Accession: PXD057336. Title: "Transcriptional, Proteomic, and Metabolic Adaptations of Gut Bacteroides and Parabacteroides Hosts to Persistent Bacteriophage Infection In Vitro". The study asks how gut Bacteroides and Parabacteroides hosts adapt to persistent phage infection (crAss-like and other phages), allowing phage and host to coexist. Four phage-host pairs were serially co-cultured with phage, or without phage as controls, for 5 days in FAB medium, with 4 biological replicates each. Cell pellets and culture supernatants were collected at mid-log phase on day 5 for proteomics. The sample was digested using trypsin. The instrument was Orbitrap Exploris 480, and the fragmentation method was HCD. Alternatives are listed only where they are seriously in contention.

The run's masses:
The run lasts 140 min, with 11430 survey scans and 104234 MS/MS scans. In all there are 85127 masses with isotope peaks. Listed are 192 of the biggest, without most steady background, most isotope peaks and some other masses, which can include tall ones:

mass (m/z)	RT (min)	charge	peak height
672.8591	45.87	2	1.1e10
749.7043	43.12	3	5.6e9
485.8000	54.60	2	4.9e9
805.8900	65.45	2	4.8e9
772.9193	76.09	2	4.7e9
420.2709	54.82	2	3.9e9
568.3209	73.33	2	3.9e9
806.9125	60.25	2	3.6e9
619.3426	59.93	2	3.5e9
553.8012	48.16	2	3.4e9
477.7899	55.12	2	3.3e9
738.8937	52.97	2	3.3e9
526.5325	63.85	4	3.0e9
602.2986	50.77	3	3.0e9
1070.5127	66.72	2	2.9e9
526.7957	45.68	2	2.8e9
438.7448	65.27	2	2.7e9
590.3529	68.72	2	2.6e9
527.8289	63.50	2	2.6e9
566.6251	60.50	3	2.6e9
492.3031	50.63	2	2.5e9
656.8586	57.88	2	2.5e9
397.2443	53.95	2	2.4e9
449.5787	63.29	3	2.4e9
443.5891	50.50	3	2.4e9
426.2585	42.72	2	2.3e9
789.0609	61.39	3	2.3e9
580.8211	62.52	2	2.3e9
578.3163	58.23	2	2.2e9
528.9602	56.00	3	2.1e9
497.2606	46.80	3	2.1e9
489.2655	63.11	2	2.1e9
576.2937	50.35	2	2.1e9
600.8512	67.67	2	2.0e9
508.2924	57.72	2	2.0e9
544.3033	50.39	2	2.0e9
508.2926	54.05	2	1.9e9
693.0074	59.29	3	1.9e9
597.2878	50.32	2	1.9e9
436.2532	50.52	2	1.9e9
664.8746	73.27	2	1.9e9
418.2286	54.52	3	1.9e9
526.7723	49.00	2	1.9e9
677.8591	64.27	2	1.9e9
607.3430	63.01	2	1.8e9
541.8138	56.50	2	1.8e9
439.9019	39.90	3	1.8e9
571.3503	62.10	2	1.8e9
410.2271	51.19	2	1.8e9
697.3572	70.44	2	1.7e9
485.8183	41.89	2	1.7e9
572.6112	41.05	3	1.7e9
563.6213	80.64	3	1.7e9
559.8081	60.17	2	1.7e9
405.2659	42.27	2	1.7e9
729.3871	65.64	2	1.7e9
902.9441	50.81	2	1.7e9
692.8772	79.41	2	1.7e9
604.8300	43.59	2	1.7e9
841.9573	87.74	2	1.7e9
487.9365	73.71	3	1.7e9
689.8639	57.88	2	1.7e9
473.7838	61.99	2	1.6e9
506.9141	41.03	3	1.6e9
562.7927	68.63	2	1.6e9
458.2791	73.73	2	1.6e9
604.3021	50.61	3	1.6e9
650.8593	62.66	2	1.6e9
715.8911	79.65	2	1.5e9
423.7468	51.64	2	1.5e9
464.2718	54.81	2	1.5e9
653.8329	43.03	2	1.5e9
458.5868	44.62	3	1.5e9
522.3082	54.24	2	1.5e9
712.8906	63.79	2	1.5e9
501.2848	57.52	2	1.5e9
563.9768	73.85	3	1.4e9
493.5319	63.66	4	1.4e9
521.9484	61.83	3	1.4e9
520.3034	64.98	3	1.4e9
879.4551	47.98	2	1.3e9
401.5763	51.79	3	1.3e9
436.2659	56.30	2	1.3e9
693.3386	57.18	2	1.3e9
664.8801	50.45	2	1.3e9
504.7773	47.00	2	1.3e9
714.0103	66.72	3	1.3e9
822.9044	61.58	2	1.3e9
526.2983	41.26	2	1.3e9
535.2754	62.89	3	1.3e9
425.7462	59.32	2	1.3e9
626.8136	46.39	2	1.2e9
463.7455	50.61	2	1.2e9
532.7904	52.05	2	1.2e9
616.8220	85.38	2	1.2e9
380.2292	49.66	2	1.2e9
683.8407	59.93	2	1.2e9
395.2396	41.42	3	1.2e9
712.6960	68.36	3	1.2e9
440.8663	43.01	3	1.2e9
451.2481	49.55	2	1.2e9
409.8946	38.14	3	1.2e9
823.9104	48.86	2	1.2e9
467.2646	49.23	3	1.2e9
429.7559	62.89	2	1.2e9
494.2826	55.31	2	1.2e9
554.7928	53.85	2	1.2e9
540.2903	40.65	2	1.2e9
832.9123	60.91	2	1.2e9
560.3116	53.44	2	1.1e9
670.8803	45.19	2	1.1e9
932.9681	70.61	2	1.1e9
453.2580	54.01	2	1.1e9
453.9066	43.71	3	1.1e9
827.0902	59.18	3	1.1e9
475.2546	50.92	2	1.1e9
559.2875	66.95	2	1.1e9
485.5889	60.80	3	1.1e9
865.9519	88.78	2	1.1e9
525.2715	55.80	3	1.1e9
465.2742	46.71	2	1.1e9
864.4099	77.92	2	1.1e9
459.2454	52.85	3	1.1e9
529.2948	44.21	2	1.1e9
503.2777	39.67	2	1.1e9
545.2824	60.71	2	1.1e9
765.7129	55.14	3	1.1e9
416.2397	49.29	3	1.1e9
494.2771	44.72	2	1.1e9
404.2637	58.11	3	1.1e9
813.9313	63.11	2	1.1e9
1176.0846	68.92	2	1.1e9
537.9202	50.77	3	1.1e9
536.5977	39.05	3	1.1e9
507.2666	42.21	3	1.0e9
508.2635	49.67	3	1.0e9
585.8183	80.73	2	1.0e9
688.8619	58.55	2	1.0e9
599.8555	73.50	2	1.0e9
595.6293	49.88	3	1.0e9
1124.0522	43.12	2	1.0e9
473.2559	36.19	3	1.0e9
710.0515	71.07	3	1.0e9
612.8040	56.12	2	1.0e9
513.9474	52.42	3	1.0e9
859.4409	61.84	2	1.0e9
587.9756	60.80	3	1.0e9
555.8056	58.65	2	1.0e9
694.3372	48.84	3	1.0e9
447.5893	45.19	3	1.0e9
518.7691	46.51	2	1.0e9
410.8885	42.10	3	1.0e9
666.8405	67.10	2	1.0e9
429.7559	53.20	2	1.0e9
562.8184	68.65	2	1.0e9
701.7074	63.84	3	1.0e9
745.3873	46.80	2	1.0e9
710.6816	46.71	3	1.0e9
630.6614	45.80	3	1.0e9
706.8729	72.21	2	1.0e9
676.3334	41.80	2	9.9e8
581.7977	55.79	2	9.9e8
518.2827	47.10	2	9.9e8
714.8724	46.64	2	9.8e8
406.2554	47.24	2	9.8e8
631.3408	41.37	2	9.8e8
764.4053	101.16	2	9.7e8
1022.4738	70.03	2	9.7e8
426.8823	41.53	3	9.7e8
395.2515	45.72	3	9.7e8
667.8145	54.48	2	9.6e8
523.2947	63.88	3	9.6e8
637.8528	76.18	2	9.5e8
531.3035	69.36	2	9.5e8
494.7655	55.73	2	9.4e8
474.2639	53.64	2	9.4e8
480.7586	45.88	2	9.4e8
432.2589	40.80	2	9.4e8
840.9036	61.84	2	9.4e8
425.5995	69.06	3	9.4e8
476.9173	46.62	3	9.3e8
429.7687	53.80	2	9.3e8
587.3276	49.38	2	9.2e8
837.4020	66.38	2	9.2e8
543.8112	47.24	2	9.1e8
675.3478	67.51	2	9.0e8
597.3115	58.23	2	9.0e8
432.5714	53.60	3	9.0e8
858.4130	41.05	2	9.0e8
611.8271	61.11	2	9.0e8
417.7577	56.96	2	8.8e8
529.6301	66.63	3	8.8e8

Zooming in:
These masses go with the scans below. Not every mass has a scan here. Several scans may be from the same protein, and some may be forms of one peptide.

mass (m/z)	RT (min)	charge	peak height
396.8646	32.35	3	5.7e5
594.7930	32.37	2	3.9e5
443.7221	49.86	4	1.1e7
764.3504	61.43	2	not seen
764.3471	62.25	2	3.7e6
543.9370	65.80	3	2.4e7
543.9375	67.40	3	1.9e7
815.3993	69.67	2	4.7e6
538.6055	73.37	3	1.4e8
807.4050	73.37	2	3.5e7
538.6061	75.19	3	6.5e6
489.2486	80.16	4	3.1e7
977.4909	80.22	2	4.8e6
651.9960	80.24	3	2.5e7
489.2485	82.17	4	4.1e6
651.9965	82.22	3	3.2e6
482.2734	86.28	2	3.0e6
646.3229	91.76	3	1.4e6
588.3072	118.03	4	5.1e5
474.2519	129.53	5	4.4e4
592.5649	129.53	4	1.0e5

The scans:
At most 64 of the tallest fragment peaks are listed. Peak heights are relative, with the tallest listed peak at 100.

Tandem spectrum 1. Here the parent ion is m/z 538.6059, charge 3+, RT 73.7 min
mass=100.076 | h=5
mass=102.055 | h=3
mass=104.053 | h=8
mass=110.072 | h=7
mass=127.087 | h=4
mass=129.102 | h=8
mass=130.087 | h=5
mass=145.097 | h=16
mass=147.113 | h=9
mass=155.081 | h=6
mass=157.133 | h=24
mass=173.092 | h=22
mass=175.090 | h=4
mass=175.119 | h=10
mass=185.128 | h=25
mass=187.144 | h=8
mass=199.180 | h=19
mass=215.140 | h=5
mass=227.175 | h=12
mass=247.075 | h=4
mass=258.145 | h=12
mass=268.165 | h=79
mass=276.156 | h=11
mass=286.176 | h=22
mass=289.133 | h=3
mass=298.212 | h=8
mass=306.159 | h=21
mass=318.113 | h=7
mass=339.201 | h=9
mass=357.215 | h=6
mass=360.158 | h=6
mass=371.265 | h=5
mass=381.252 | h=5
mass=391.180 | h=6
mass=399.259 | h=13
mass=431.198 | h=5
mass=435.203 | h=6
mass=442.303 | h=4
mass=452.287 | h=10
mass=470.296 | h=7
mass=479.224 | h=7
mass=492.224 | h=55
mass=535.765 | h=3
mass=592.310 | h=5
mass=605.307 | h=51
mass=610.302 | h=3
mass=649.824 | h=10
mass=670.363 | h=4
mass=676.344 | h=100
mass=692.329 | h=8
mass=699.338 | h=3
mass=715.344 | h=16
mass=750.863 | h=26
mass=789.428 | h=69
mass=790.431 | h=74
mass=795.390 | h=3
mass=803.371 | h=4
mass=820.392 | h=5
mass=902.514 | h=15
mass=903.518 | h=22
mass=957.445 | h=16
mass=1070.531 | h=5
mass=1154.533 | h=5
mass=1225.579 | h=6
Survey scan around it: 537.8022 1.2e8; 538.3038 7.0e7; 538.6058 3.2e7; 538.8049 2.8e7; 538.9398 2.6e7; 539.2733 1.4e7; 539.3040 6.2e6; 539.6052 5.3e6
Candidates:
  IAMDLLHQGMIDEK - 99%
Protein: Pyruvate, phosphate dikinase (DWX27_00465, A0A412PJ88, Bacteroides intestinalis)
Peak labels: 147.113: y1+ | 276.156: y2+ | 391.180: y3+ | 692.329: y6+ | 820.392: y7+ | 957.445: y8+ | 479.224: y8++ | 1070.531: y9+ | 535.765: y9++ | 592.310: y10++ | 649.824: y11++ | 715.344: y12++ | 750.863: y13++ | 185.128: b2+ | 431.198: b4+ | 129.102: y1-H2O+ | 130.087: y1-NH3+ | 258.145: y2-H2O+ | 157.133: a2+ | 318.113: int(AMD) | 360.158: int(MDL) | 102.055: Imm-E | 104.053: Imm-M | 110.072: Imm-H
Likely also present: ATILALGEMR, charge 2, m/z 537.80; its peaks: 173.092: b2+ | 175.119: y1+ | 286.176: b3+ | 306.159: y2+ | 399.259: b4+ | 435.203: y3+ | 470.296: b5+ | 492.224: y4+ | 605.307: y5+ | 676.344: y6+ | 789.428: y7+ | 902.514: y8+

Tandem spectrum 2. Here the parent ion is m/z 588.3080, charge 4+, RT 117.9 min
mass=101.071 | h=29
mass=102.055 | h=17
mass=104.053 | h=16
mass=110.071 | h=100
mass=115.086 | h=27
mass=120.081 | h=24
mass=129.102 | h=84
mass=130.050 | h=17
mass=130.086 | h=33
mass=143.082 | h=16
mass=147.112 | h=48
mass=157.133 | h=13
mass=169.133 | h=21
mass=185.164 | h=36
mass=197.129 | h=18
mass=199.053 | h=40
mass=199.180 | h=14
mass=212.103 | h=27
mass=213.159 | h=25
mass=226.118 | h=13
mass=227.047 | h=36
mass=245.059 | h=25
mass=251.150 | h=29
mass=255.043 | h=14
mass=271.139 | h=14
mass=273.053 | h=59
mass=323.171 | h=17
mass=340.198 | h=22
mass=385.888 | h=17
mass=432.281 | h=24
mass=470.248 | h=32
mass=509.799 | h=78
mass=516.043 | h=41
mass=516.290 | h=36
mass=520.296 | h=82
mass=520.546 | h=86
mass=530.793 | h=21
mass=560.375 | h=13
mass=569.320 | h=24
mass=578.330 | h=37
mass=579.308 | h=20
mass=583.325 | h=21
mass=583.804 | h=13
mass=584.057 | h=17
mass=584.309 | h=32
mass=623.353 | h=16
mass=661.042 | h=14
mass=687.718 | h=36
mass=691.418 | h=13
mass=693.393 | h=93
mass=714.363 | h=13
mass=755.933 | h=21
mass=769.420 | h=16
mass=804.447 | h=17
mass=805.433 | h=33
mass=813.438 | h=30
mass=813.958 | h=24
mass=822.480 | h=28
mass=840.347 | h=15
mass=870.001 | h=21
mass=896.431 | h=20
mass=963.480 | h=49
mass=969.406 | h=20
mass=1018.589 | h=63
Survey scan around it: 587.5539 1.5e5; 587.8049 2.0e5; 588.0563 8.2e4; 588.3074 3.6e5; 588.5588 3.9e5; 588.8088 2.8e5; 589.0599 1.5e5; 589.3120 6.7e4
Candidates:
  C(+39.99)EPNKLDELLHPVFDKTALK - 75%
Protein: Pyruvate, phosphate dikinase (DWX27_00465, A0A412PJ88, Bacteroides intestinalis), if the peptide is right
Peak labels: 147.112: y1+ | 432.281: y4+ | 560.375: y5+ | 822.480: y7+ | 1018.589: y9+ | 509.799: y9++ | 340.198: y9+++ | 578.330: y10++ | 385.888: y10+++ | 691.418: y12++ | 755.933: y13++ | 813.438: y14++ | 870.001: y15++ | 661.042: y17+++ | 693.393: y18+++ | 520.296: y18++++ | 273.053: b2+ | 840.347: b7+ | 969.406: b8+ | 129.102: y1-H2O+ | 130.086: y1-NH3+ | 804.447: y7-H2O+ | 805.433: y7-NH3+ | 569.320: y10-H2O++ | 255.043: b2-H2O+ | 245.059: a2+ | 583.804: precursor-H2O++++ | 584.057: precursor-NH3++++ | 169.133: int(PV-CO) | 197.129: int(PV) | 212.103: int(PN) | 251.150: int(LH) | 102.055: Imm-E | 110.071: Imm-H | 120.081: Imm-F | 520.546: y18++++ M+1 | 584.309: precursor-NH3++++ M+1

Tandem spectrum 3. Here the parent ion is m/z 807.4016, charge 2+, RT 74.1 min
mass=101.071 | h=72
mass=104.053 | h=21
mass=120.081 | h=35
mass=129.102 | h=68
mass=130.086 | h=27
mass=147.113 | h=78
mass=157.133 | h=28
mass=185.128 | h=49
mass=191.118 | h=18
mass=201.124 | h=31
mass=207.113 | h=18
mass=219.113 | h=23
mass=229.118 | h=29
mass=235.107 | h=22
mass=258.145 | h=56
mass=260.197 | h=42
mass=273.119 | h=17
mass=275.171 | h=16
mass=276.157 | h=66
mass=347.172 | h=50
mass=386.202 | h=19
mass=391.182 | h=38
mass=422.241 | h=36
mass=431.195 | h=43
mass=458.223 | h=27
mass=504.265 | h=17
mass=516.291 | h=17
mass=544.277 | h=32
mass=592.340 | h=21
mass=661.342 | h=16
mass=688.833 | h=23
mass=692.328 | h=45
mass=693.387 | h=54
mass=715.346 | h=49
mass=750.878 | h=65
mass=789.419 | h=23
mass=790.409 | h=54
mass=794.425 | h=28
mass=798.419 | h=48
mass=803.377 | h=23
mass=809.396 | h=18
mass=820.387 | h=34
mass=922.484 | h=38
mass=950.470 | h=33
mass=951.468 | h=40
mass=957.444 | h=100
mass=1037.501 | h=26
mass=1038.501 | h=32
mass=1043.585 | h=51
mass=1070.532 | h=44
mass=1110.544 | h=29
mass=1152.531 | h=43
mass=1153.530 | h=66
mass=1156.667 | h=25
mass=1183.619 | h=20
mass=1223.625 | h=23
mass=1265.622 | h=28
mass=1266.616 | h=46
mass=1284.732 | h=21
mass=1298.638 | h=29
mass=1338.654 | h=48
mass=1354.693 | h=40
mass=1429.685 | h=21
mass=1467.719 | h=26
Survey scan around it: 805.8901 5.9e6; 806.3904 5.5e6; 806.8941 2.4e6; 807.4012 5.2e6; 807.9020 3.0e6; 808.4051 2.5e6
The same neutral mass as scan 1, at another charge and at about the same time. The peaks in common include that scan's y1+, y2+, y3+, y6+, y7+, y8+, y9+ and y12++.
Candidates:
  IAMDLLHQGMIDEK - 99%
Protein: Pyruvate, phosphate dikinase (DWX27_00465, A0A412PJ88, Bacteroides intestinalis)
Peak labels: 147.113: y1+ | 276.157: y2+ | 391.182: y3+ | 504.265: y4+ | 692.328: y6+ | 820.387: y7+ | 957.444: y8+ | 1070.532: y9+ | 1183.619: y10+ | 1298.638: y11+ | 1429.685: y12+ | 715.346: y12++ | 185.128: b2+ | 431.195: b4+ | 544.277: b5+ | 794.425: b7+ | 922.484: b8+ | 1110.544: b10+ | 1223.625: b11+ | 1338.654: b12+ | 129.102: y1-H2O+ | 130.086: y1-NH3+ | 258.145: y2-H2O+ | 157.133: a2+ | 101.071: Imm-Q | 104.053: Imm-M
Likely also present: DLTGAISNIRPTDLK, charge 2, m/z 807.45; its peaks: 229.118: b2+ | 260.197: y2+ | 458.223: b5+ | 1043.585: y9+ | 1156.667: y10+ | 1284.732: y12+ | 1354.693: b13+

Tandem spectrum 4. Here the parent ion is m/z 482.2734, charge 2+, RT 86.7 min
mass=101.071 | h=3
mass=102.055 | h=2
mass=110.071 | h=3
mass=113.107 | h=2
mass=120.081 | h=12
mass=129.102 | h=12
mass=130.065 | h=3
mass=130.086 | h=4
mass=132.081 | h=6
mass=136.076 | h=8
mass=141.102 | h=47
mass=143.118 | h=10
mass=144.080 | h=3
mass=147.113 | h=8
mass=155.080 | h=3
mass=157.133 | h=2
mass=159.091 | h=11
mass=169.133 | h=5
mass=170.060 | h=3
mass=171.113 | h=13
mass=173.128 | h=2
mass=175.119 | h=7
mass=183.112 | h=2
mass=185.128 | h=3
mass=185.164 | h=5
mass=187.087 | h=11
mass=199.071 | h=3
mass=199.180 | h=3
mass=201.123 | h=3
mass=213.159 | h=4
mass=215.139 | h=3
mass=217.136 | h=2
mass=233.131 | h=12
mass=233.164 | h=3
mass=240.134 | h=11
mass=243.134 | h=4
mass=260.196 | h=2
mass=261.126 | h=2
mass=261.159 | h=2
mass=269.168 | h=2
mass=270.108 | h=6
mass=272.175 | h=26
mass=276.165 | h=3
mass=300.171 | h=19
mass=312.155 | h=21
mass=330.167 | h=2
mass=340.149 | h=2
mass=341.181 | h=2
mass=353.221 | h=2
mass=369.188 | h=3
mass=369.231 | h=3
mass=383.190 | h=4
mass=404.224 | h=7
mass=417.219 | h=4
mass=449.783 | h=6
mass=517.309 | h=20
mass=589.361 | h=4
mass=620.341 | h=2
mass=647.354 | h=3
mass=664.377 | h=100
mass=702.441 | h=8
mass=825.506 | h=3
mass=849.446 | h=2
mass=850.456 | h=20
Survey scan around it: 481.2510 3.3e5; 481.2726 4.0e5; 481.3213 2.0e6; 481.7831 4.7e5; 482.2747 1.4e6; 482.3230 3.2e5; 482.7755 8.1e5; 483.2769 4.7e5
Candidates:
  LWFLQTR - 99%
Protein: Pyruvate, phosphate dikinase (DWX27_00465, A0A412PJ88, Bacteroides intestinalis)
Peak labels: 175.119: y1+ | 276.165: y2+ | 404.224: y3+ | 517.309: y4+ | 664.377: y5+ | 850.456: y6+ | 300.171: b2+ | 647.354: y5-NH3+ | 417.219: y6-NH3++ | 272.175: a2+ | 233.164: int(FL-CO) | 261.159: int(FL) | 101.071: Imm-Q | 120.081: Imm-F | 159.091: Imm-W

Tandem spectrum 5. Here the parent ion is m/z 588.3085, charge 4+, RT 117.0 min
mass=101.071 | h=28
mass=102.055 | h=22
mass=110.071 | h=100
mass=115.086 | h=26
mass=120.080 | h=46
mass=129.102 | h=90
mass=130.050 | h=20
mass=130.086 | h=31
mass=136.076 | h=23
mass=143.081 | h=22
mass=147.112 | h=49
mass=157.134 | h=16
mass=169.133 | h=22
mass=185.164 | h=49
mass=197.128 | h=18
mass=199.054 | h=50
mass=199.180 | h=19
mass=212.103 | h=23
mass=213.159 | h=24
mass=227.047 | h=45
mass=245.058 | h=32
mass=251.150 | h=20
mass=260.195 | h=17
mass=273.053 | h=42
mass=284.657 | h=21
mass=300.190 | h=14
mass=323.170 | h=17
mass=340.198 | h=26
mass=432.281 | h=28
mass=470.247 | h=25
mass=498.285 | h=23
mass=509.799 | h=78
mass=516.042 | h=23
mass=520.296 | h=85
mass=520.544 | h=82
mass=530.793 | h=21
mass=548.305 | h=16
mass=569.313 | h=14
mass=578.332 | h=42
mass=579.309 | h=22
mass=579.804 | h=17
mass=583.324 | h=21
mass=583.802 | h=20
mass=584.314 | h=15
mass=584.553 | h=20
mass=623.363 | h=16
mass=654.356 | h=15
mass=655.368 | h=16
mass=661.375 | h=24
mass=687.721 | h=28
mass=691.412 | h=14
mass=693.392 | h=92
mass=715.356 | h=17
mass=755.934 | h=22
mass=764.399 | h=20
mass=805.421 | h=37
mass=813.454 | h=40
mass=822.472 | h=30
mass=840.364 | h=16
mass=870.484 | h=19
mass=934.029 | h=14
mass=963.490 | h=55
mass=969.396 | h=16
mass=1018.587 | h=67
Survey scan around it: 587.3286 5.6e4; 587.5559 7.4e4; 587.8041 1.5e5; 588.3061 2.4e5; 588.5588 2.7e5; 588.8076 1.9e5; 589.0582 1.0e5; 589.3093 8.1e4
Candidates:
  C(+39.99)EPNKLDELLHPVFDKTALK - 75%
Protein: Pyruvate, phosphate dikinase (DWX27_00465, A0A412PJ88, Bacteroides intestinalis), if the peptide is right
Peak labels: 147.112: y1+ | 260.195: y2+ | 432.281: y4+ | 822.472: y7+ | 1018.587: y9+ | 509.799: y9++ | 340.198: y9+++ | 578.332: y10++ | 691.412: y12++ | 755.934: y13++ | 813.454: y14++ | 934.029: y16++ | 693.392: y18+++ | 520.296: y18++++ | 273.053: b2+ | 840.364: b7+ | 969.396: b8+ | 129.102: y1-H2O+ | 130.086: y1-NH3+ | 245.058: a2+ | 583.802: precursor-H2O++++ | 169.133: int(PV-CO) | 197.128: int(PV) | 212.103: int(PN) | 251.150: int(LH) | 102.055: Imm-E | 110.071: Imm-H | 120.080: Imm-F | 520.544: y18++++ M+1

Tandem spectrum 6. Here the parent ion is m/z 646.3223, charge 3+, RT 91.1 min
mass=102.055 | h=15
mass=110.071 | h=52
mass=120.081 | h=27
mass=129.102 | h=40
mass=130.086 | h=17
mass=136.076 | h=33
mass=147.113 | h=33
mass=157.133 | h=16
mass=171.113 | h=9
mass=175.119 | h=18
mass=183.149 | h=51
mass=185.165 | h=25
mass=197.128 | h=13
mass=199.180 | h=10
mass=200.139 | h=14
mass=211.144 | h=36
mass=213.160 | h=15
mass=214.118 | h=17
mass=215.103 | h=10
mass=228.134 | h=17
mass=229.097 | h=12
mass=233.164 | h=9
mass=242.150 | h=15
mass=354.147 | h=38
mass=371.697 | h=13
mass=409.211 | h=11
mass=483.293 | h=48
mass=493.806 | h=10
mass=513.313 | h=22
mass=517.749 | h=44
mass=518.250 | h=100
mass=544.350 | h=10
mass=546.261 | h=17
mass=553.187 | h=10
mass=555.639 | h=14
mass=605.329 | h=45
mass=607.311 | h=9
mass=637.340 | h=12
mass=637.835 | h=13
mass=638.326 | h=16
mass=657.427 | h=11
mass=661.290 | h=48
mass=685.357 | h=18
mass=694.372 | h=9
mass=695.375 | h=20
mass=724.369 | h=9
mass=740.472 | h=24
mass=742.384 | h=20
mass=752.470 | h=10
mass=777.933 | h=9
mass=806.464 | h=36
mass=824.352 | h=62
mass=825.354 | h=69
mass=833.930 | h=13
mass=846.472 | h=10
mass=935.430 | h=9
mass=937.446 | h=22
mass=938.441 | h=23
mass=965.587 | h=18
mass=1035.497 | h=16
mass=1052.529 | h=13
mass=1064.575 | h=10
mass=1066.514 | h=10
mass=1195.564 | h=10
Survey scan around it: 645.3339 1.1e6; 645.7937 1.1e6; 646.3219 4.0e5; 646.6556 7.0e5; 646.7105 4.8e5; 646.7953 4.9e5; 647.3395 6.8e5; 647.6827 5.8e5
Candidates:
  C(+57.02)EPN(-17.03)KLDELLHPVFDK - 35%
Protein: Pyruvate, phosphate dikinase (DWX27_00465, A0A412PJ88, Bacteroides intestinalis), if the peptide is right
Peak labels: 147.113: y1+ | 409.211: y3+ | 605.329: y5+ | 742.384: y6+ | 371.697: y6++ | 1195.564: b10+ | 129.102: y1-H2O+ | 130.086: y1-NH3+ | 102.055: Imm-E | 110.071: Imm-H | 120.081: Imm-F

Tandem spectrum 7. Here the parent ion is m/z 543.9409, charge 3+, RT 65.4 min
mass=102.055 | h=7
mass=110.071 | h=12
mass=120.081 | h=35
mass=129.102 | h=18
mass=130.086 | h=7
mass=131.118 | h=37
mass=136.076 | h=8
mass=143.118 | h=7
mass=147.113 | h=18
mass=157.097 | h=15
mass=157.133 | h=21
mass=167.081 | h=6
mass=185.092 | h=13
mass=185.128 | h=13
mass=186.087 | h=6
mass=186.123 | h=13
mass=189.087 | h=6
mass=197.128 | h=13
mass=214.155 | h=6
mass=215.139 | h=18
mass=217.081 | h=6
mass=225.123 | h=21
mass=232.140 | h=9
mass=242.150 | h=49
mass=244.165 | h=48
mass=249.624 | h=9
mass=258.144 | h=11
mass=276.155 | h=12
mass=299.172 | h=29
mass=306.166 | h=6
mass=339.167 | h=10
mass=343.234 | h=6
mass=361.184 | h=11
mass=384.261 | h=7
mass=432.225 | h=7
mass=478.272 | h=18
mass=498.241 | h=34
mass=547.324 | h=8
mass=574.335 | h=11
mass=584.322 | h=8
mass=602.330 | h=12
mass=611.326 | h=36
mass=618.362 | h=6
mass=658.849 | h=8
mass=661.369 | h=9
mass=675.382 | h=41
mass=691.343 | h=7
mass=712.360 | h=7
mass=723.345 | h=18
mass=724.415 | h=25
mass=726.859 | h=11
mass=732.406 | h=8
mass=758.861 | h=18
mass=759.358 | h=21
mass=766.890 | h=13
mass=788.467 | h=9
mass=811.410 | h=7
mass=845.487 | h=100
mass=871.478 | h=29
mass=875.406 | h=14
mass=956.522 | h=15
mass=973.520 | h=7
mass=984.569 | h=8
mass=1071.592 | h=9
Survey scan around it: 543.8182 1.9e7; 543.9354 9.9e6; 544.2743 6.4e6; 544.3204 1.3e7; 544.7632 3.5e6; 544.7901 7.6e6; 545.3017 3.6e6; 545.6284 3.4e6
Relative to scan 1, the neutral mass is about 16.01 Da heavier. The peaks in common include scan 1's b2+, y1+ and y2+. Moved by the same mass, divided by the ion's charge: scan 1's y12++ to 723.345, y13++ to 758.861.
Candidates:
  IAMDLLHQGM(+15.99)IDEK - 65%
  IAM(+15.99)DLLHQGMIDEK - 25%
Localization is not certain.
Protein: Pyruvate, phosphate dikinase (DWX27_00465, A0A412PJ88, Bacteroides intestinalis)
Peak labels under the best match: 147.113: y1+ | 276.155: y2+ | 723.345: y12++ | 758.861: y13++ | 185.128: b2+ | 129.102: y1-H2O+ | 130.086: y1-NH3+ | 258.144: y2-H2O+ | 691.343: y12-CH4SO++ | 726.859: y13-CH4SO++ | 157.133: a2+ | 102.055: Imm-E | 110.071: Imm-H | 759.358: y13++ M+1
Likely also present: IQGIGAGFVPK, charge 2, m/z 543.82; its peaks: 242.150: b2+ | 244.165: y2+ | 299.172: b3+ | 343.234: y3+ | 547.324: y5+ | 618.362: y6+ | 675.382: y7+ | 788.467: y8+ | 845.487: y9+

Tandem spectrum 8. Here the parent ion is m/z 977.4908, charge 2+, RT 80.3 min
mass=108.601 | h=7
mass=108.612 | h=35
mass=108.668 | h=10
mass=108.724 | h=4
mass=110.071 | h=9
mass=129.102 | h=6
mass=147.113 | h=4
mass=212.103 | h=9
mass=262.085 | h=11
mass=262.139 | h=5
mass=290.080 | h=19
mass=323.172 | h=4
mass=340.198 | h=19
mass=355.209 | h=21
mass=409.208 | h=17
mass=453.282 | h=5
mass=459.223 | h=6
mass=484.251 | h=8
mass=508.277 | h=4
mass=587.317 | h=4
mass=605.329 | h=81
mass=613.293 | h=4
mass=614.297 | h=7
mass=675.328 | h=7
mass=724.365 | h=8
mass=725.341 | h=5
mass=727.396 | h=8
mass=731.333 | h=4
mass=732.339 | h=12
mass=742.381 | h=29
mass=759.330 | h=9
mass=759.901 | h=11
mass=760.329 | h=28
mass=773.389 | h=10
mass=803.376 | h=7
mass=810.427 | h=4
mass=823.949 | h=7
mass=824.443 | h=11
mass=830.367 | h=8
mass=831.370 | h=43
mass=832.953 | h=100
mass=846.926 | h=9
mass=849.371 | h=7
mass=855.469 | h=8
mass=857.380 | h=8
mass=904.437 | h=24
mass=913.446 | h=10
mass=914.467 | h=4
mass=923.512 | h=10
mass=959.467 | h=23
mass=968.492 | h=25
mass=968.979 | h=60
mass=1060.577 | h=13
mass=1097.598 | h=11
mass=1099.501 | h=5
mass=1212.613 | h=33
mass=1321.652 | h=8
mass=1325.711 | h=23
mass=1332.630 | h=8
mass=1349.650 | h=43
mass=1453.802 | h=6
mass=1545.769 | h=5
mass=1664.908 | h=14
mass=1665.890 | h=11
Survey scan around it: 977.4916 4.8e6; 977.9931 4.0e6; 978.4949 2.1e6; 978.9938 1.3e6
Candidates:
  C(+57.02)EPNKLDELLHPVFDK - 99%
Protein: Pyruvate, phosphate dikinase (DWX27_00465, A0A412PJ88, Bacteroides intestinalis)
Peak labels: 147.113: y1+ | 262.139: y2+ | 409.208: y3+ | 508.277: y4+ | 605.329: y5+ | 742.381: y6+ | 855.469: y7+ | 1097.598: y9+ | 1325.711: y11+ | 1453.802: y12+ | 1664.908: y14+ | 832.953: y14++ | 290.080: b2+ | 857.380: b7+ | 1099.501: b9+ | 1349.650: b11+ | 675.328: b11++ | 1545.769: b13+ | 773.389: b13++ | 846.926: b14++ | 904.437: b15++ | 129.102: y1-H2O+ | 587.317: y5-H2O+ | 823.949: y14-H2O++ | 824.443: y14-NH3++ | 1332.630: b11-NH3+ | 262.085: a2+ | 1321.652: a11+ | 968.492: precursor-H2O++ | 968.979: precursor-NH3++ | 212.103: int(PN) | 340.198: int(PNK) | 453.282: int(PNKL) | 459.223: int(PVFD) | 110.071: Imm-H

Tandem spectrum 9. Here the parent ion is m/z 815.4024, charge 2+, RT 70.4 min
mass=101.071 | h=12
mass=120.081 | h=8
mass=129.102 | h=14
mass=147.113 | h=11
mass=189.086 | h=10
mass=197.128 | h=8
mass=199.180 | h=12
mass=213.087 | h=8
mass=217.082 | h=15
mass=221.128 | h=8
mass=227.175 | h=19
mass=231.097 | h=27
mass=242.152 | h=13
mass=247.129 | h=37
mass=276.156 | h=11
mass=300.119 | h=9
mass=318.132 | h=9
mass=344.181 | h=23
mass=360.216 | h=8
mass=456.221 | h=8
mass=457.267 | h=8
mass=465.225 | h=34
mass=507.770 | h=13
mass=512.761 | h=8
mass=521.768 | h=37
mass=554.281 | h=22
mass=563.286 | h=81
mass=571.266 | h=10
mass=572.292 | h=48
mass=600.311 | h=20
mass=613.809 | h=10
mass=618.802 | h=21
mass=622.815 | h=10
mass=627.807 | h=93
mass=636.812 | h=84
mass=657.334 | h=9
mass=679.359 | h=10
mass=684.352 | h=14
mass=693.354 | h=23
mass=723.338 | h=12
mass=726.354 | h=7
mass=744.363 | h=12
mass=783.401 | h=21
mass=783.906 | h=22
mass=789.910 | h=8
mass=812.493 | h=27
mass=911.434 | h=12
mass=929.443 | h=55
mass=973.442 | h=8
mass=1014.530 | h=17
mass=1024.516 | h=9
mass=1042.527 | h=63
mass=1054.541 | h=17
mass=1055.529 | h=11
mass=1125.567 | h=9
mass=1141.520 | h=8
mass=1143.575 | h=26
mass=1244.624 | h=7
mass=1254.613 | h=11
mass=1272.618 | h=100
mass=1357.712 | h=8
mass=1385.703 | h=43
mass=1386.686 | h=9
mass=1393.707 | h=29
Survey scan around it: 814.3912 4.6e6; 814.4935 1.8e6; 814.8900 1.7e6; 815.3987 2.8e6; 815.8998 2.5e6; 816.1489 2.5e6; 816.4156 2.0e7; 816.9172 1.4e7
Compared with scan 1, this peptide measures about 15.99 Da heavier. The peaks in common include scan 1's y1+ and y2+. Shifted by that mass, divided by the ion's charge: scan 1's y8+ to 973.442, y10++ to 600.311, y12++ to 723.338.
Candidates:
  IAMDLLHQGM(+15.99)IDEK - 90%
Protein: Pyruvate, phosphate dikinase (DWX27_00465, A0A412PJ88, Bacteroides intestinalis)
Peak labels: 147.113: y1+ | 276.156: y2+ | 973.442: y8+ | 600.311: y10++ | 723.338: y12++ | 129.102: y1-H2O+ | 783.401: precursor-CH4SO++ | 101.071: Imm-Q | 783.906: precursor-CH4SO++ M+1

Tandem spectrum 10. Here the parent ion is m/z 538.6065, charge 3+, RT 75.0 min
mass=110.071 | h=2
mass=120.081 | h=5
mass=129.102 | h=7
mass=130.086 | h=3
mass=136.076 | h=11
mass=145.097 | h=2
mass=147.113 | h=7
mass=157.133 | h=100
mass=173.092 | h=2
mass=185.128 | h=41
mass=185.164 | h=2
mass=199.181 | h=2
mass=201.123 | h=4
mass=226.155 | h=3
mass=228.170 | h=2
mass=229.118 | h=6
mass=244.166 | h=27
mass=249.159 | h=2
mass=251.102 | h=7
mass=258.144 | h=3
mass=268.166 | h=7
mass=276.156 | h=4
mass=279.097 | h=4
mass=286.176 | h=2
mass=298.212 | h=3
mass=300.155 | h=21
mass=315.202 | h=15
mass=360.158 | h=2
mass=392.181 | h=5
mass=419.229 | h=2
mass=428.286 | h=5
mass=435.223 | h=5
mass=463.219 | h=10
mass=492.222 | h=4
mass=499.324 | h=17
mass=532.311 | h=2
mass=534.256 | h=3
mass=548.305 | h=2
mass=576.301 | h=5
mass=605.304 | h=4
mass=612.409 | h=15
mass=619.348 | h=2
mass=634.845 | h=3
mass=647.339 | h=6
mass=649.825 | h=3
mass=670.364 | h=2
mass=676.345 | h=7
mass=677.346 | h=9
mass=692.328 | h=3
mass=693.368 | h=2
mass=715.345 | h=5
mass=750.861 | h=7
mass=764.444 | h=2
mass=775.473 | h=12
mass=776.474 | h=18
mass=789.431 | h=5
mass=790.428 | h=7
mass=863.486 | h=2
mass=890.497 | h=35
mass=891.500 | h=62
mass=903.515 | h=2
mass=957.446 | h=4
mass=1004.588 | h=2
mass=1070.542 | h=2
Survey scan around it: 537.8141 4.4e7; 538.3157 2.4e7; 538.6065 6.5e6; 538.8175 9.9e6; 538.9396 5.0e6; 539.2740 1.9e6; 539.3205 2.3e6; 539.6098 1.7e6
The same precursor as scan 1. Recurring here: scan 1's b2+, y1+, y2+, y6+, y8+, y11++, y12++ and y13++.
Candidates:
  IAMDLLHQGMIDEK - 99%
Protein: Pyruvate, phosphate dikinase (DWX27_00465, A0A412PJ88, Bacteroides intestinalis)
Peak labels: 147.113: y1+ | 276.156: y2+ | 692.328: y6+ | 957.446: y8+ | 649.825: y11++ | 715.345: y12++ | 750.861: y13++ | 185.128: b2+ | 129.102: y1-H2O+ | 130.086: y1-NH3+ | 258.144: y2-H2O+ | 157.133: a2+ | 360.158: int(MDL) | 110.071: Imm-H
Likely also present: ALDYIALAPK, charge 2, m/z 537.81; its peaks: 244.166: y2+ | 300.155: b3+ | 315.202: y3+ | 428.286: y4+ | 463.219: b4+ | 499.324: y5+ | 576.301: b5+ | 612.409: y6+ | 647.339: b6+ | 775.473: y7+ | 890.497: y8+

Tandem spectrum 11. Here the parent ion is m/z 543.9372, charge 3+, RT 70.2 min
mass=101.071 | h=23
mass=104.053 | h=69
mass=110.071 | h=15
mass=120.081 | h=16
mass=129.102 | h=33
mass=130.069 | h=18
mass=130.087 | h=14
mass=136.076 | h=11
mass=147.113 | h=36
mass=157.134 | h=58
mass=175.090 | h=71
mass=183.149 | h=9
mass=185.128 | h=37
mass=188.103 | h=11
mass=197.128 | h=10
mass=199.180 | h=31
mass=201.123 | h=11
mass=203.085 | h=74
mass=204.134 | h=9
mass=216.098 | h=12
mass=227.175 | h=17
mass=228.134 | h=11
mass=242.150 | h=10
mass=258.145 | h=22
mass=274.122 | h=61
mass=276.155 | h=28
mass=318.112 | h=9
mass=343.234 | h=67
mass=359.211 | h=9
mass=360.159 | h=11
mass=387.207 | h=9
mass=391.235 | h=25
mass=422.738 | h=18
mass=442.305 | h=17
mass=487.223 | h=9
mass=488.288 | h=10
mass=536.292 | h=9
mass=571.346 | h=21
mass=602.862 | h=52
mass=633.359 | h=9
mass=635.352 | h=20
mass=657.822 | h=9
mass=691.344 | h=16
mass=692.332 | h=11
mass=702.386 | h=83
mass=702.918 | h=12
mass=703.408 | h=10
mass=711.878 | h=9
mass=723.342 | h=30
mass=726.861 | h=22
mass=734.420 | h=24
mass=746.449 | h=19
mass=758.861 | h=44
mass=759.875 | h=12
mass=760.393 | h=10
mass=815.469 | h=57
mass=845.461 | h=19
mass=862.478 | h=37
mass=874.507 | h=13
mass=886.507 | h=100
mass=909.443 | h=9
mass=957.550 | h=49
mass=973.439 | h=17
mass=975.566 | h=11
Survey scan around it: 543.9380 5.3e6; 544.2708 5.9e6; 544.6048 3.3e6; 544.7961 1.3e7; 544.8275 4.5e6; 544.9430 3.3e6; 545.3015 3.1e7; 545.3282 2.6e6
The same neutral mass as scan 9, in a different charge state and at about the same time. The peaks in common include that scan's y1+, y2+, y8+ and y12++.
Candidates:
  IAMDLLHQGM(+15.99)IDEK - 90%
Protein: Pyruvate, phosphate dikinase (DWX27_00465, A0A412PJ88, Bacteroides intestinalis)
Peak labels: 147.113: y1+ | 276.155: y2+ | 973.439: y8+ | 487.223: y8++ | 657.822: y11++ | 723.342: y12++ | 758.861: y13++ | 185.128: b2+ | 129.102: y1-H2O+ | 130.087: y1-NH3+ | 258.145: y2-H2O+ | 130.069: y2-NH3++ | 909.443: y8-CH4SO+ | 691.344: y12-CH4SO++ | 726.861: y13-CH4SO++ | 157.134: a2+ | 318.112: int(AMD) | 360.159: int(MDL) | 101.071: Imm-Q | 104.053: Imm-M | 110.071: Imm-H
Likely also present: ILQVFNAVGK, charge 2, m/z 544.83; its peaks: 204.134: y2+ | 227.175: b2+ | 635.352: y6+ | 734.420: y7+ | 862.478: y8+ | 975.566: y9+

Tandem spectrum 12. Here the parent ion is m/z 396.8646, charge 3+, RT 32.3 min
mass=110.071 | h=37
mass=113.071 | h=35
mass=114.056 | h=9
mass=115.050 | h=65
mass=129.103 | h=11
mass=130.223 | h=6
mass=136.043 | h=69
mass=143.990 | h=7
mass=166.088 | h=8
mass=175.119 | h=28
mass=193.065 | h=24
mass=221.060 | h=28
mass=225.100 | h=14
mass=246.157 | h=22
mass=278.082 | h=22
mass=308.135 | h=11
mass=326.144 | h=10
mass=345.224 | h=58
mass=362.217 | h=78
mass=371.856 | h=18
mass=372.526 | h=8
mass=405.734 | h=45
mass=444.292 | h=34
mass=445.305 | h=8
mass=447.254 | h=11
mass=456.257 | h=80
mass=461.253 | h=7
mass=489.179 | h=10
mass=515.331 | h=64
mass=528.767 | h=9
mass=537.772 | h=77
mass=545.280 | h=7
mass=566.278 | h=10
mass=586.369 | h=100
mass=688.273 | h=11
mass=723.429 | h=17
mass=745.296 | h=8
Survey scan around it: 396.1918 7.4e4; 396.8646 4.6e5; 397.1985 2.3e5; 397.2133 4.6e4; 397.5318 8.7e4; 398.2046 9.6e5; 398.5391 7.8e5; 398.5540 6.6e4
Candidates:
  GGM(+31.99)TSHAAVVAR - 90%
Protein: Pyruvate, phosphate dikinase (DWX27_00465, A0A412PJ88, Bacteroides intestinalis)
Peak labels: 175.119: y1+ | 246.157: y2+ | 345.224: y3+ | 444.292: y4+ | 515.331: y5+ | 586.369: y6+ | 723.429: y7+ | 362.217: y7++ | 405.734: y8++ | 456.257: y9++ | 537.772: y10++ | 566.278: y11++ | 115.050: b2+ | 278.082: b3+ | 745.296: b8+ | 447.254: y9-H2O++ | 528.767: y10-H2O++ | 193.065: int(GM(+31.99)-CO) | 221.060: int(GM(+31.99)) | 225.100: int(SH) | 308.135: int(TSH-H2O) | 326.144: int(TSH) | 489.179: int(M(+31.99)TSH) | 110.071: Imm-H

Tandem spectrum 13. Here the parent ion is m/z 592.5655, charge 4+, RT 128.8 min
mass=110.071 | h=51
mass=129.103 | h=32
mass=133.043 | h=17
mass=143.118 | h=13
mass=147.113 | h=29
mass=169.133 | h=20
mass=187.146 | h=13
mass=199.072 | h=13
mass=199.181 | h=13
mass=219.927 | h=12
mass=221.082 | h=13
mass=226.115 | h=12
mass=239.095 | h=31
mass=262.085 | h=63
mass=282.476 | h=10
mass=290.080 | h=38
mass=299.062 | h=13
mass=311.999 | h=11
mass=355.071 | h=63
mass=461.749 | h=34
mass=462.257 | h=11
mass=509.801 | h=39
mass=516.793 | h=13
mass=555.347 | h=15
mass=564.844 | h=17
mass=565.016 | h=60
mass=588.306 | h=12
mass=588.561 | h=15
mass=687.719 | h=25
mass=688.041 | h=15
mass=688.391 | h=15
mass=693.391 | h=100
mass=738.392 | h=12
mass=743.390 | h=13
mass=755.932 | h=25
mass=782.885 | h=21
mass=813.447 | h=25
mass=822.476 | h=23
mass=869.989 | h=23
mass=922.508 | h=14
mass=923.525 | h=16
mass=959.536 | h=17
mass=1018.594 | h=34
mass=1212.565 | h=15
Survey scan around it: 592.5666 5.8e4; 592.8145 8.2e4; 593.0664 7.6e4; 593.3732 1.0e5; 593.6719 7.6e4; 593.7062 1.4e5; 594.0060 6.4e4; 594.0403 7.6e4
Compared with scan 8, this peptide measures about 413.27 Da heavier. The peaks in common include scan 8's b2+ and y1+. Shifted by that mass: that scan's y3+ to 822.476 (y7+ here), y5+ to 1018.594 (y9+ here).
Candidates:
  C(+57.02)EPNKLDELLHPVFDKTALK - 90%
Protein: Pyruvate, phosphate dikinase (DWX27_00465, A0A412PJ88, Bacteroides intestinalis)
Peak labels: 147.113: y1+ | 822.476: y7+ | 1018.594: y9+ | 509.801: y9++ | 755.932: y13++ | 813.447: y14++ | 869.989: y15++ | 693.391: y18+++ | 290.080: b2+ | 129.103: y1-H2O+ | 133.043: a1+ | 262.085: a2+ | 588.306: precursor-NH3++++ | 110.071: Imm-H | 588.561: precursor-NH3++++ M+1

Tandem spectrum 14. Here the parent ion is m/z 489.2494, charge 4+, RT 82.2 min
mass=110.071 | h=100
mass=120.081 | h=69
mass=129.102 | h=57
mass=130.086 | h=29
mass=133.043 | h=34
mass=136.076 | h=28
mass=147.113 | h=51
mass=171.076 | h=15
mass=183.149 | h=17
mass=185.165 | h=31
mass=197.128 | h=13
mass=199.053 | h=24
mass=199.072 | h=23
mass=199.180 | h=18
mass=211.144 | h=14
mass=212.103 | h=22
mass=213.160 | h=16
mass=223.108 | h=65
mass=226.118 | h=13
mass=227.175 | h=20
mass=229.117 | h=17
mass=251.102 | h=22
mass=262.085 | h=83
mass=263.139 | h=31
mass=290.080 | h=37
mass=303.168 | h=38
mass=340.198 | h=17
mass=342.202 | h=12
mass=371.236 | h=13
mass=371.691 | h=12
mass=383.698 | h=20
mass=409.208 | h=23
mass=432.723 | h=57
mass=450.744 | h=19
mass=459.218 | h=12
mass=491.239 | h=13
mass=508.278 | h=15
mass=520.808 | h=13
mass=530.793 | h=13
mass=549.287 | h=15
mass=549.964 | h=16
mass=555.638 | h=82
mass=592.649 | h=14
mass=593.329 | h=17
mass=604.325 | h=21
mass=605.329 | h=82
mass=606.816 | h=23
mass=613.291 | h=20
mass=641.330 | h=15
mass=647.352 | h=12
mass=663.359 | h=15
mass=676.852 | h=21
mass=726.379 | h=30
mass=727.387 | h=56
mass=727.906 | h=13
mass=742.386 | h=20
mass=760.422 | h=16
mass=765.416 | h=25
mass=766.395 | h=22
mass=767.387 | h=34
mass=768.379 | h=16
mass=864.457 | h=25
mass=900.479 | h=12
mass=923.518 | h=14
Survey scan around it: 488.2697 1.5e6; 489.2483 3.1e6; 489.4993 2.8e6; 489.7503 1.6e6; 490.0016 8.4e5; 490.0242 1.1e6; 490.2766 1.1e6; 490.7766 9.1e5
The same neutral mass as scan 8, in a different charge state, but 2 min later. The peaks in common include scan 8's b2+, y1+, y3+, y4+, y5+ and y6+.
Candidates:
  C(+57.02)EPNKLDELLHPVFDK - 99%
Protein: Pyruvate, phosphate dikinase (DWX27_00465, A0A412PJ88, Bacteroides intestinalis)
Peak labels: 147.113: y1+ | 409.208: y3+ | 508.278: y4+ | 605.329: y5+ | 303.168: y5++ | 742.386: y6+ | 606.816: y10++ | 663.359: y11++ | 555.638: y14+++ | 290.080: b2+ | 129.102: y1-H2O+ | 130.086: y1-NH3+ | 133.043: a1+ | 262.085: a2+ | 197.128: int(PV) | 199.180: int(LL-CO) | 212.103: int(PN) | 227.175: int(LL) | 229.117: int(LD) | 340.198: int(PNK) | 110.071: Imm-H | 120.081: Imm-F

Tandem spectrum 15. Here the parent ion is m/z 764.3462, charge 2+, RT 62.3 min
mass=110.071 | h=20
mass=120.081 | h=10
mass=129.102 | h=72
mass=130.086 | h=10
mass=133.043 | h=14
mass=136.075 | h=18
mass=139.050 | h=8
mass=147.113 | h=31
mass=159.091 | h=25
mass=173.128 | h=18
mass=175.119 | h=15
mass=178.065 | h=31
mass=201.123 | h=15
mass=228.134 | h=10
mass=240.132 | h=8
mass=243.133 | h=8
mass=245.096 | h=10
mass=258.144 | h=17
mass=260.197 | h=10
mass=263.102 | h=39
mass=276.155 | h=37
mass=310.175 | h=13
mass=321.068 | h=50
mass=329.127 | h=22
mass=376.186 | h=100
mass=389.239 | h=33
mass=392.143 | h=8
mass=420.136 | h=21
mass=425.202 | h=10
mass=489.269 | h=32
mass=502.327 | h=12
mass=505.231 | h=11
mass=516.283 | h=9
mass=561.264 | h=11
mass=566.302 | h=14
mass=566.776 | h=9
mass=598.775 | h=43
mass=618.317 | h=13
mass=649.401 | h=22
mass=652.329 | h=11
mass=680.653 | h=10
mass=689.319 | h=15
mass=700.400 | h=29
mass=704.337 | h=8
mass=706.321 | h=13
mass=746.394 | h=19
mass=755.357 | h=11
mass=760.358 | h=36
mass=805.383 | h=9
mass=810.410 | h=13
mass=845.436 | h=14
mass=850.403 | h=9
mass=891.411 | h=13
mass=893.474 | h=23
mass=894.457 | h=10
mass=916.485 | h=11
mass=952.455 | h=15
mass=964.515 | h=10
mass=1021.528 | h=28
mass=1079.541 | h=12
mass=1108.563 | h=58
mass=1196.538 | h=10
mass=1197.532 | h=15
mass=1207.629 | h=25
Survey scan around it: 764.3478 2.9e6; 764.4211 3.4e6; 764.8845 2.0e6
Candidates:
  C(+57.02)C(+57.02)VSGAGALNIDYK - 90%
Protein: Pyruvate, phosphate dikinase (DWX27_00465, A0A412PJ88, Bacteroides intestinalis)
Peak labels: 147.113: y1+ | 310.175: y2+ | 425.202: y3+ | 652.329: y5+ | 893.474: y8+ | 964.515: y9+ | 1021.528: y10+ | 1108.563: y11+ | 1207.629: y12+ | 321.068: b2+ | 420.136: b3+ | 129.102: y1-H2O+ | 130.086: y1-NH3+ | 133.043: a1+ | 392.143: a3+ | 136.075: Imm-Y

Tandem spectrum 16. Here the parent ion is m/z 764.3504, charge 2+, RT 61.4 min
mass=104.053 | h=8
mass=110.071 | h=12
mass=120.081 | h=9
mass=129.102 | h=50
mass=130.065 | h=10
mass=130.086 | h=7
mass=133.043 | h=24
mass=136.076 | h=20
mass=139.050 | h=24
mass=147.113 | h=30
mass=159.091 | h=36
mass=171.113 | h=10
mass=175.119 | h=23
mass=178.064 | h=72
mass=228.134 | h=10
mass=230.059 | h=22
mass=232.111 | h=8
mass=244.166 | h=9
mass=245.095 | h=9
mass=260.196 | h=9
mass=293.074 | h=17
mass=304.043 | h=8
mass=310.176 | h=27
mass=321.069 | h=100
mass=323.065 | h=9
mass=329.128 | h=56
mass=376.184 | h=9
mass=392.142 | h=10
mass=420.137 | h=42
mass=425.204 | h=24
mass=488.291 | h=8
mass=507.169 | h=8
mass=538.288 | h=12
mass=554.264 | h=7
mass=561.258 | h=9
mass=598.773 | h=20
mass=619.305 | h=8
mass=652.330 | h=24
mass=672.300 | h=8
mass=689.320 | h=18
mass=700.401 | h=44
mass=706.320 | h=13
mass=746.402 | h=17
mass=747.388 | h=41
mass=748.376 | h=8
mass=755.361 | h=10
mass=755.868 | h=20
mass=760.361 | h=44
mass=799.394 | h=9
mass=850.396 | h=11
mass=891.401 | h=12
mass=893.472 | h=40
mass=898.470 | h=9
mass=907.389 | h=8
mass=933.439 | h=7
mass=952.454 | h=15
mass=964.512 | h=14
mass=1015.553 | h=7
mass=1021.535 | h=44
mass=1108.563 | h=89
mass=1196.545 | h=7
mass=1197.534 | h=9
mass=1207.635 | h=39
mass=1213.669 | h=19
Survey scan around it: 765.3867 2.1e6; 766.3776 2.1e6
The same precursor as scan 15. The peaks in common include that scan's y2+, y3+, y5+, y8+, y9+, y10+, y11+ and y12+.
Candidates:
  C(+57.02)C(+57.02)VSGAGALNIDYK - 99%
Protein: Pyruvate, phosphate dikinase (DWX27_00465, A0A412PJ88, Bacteroides intestinalis)
Peak labels: 147.113: y1+ | 310.176: y2+ | 425.204: y3+ | 538.288: y4+ | 652.330: y5+ | 893.472: y8+ | 964.512: y9+ | 1021.535: y10+ | 1108.563: y11+ | 1207.635: y12+ | 321.069: b2+ | 420.137: b3+ | 507.169: b4+ | 129.102: y1-H2O+ | 130.086: y1-NH3+ | 133.043: a1+ | 293.074: a2+ | 392.142: a3+ | 228.134: int(LN) | 136.076: Imm-Y

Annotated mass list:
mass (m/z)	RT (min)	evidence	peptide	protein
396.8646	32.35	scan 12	GGM(+31.99)TSHAAVVAR	Pyruvate, phosphate dikinase (A0A412PJ88)
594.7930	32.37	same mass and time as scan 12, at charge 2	GGM(+31.99)TSHAAVVAR	Pyruvate, phosphate dikinase (A0A412PJ88)
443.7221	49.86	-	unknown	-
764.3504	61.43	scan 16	C(+57.02)C(+57.02)VSGAGALNIDYK	Pyruvate, phosphate dikinase (A0A412PJ88)
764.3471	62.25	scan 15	C(+57.02)C(+57.02)VSGAGALNIDYK	Pyruvate, phosphate dikinase (A0A412PJ88)
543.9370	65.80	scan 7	IAMDLLHQGM(+15.99)IDEK (site uncertain)	Pyruvate, phosphate dikinase (A0A412PJ88)
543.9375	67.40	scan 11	IAMDLLHQGM(+15.99)IDEK	Pyruvate, phosphate dikinase (A0A412PJ88)
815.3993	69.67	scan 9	IAMDLLHQGM(+15.99)IDEK	Pyruvate, phosphate dikinase (A0A412PJ88)
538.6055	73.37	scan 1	IAMDLLHQGMIDEK	Pyruvate, phosphate dikinase (A0A412PJ88)
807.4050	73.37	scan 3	IAMDLLHQGMIDEK	Pyruvate, phosphate dikinase (A0A412PJ88)
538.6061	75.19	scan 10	IAMDLLHQGMIDEK	Pyruvate, phosphate dikinase (A0A412PJ88)
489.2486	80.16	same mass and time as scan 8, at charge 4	C(+57.02)EPNKLDELLHPVFDK	Pyruvate, phosphate dikinase (A0A412PJ88)
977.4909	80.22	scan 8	C(+57.02)EPNKLDELLHPVFDK	Pyruvate, phosphate dikinase (A0A412PJ88)
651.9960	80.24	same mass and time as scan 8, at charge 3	C(+57.02)EPNKLDELLHPVFDK	Pyruvate, phosphate dikinase (A0A412PJ88)
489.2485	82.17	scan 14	C(+57.02)EPNKLDELLHPVFDK	Pyruvate, phosphate dikinase (A0A412PJ88)
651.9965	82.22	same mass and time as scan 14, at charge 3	C(+57.02)EPNKLDELLHPVFDK	Pyruvate, phosphate dikinase (A0A412PJ88)
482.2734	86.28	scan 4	LWFLQTR	Pyruvate, phosphate dikinase (A0A412PJ88)
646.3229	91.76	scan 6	C(+57.02)EPN(-17.03)KLDELLHPVFDK (only a guess)	Pyruvate, phosphate dikinase (A0A412PJ88), if the peptide is right
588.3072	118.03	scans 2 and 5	C(+39.99)EPNKLDELLHPVFDKTALK (uncertain)	Pyruvate, phosphate dikinase (A0A412PJ88), if the peptide is right
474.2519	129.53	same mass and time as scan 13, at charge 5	C(+57.02)EPNKLDELLHPVFDKTALK	Pyruvate, phosphate dikinase (A0A412PJ88)
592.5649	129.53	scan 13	C(+57.02)EPNKLDELLHPVFDKTALK	Pyruvate, phosphate dikinase (A0A412PJ88)

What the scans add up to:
- Scans 1, 3, 4, 7, 8, 9, 10, 11, 12, 13, 14, 15 and 16: 6 peptides of Pyruvate, phosphate dikinase (DWX27_00465, A0A412PJ88, Bacteroides intestinalis). These scans cover residues 365-371, 383-396, 402-421, 484-495 and 500-513 of its 908 residues. Scans 2, 5 and 6 may belong here too.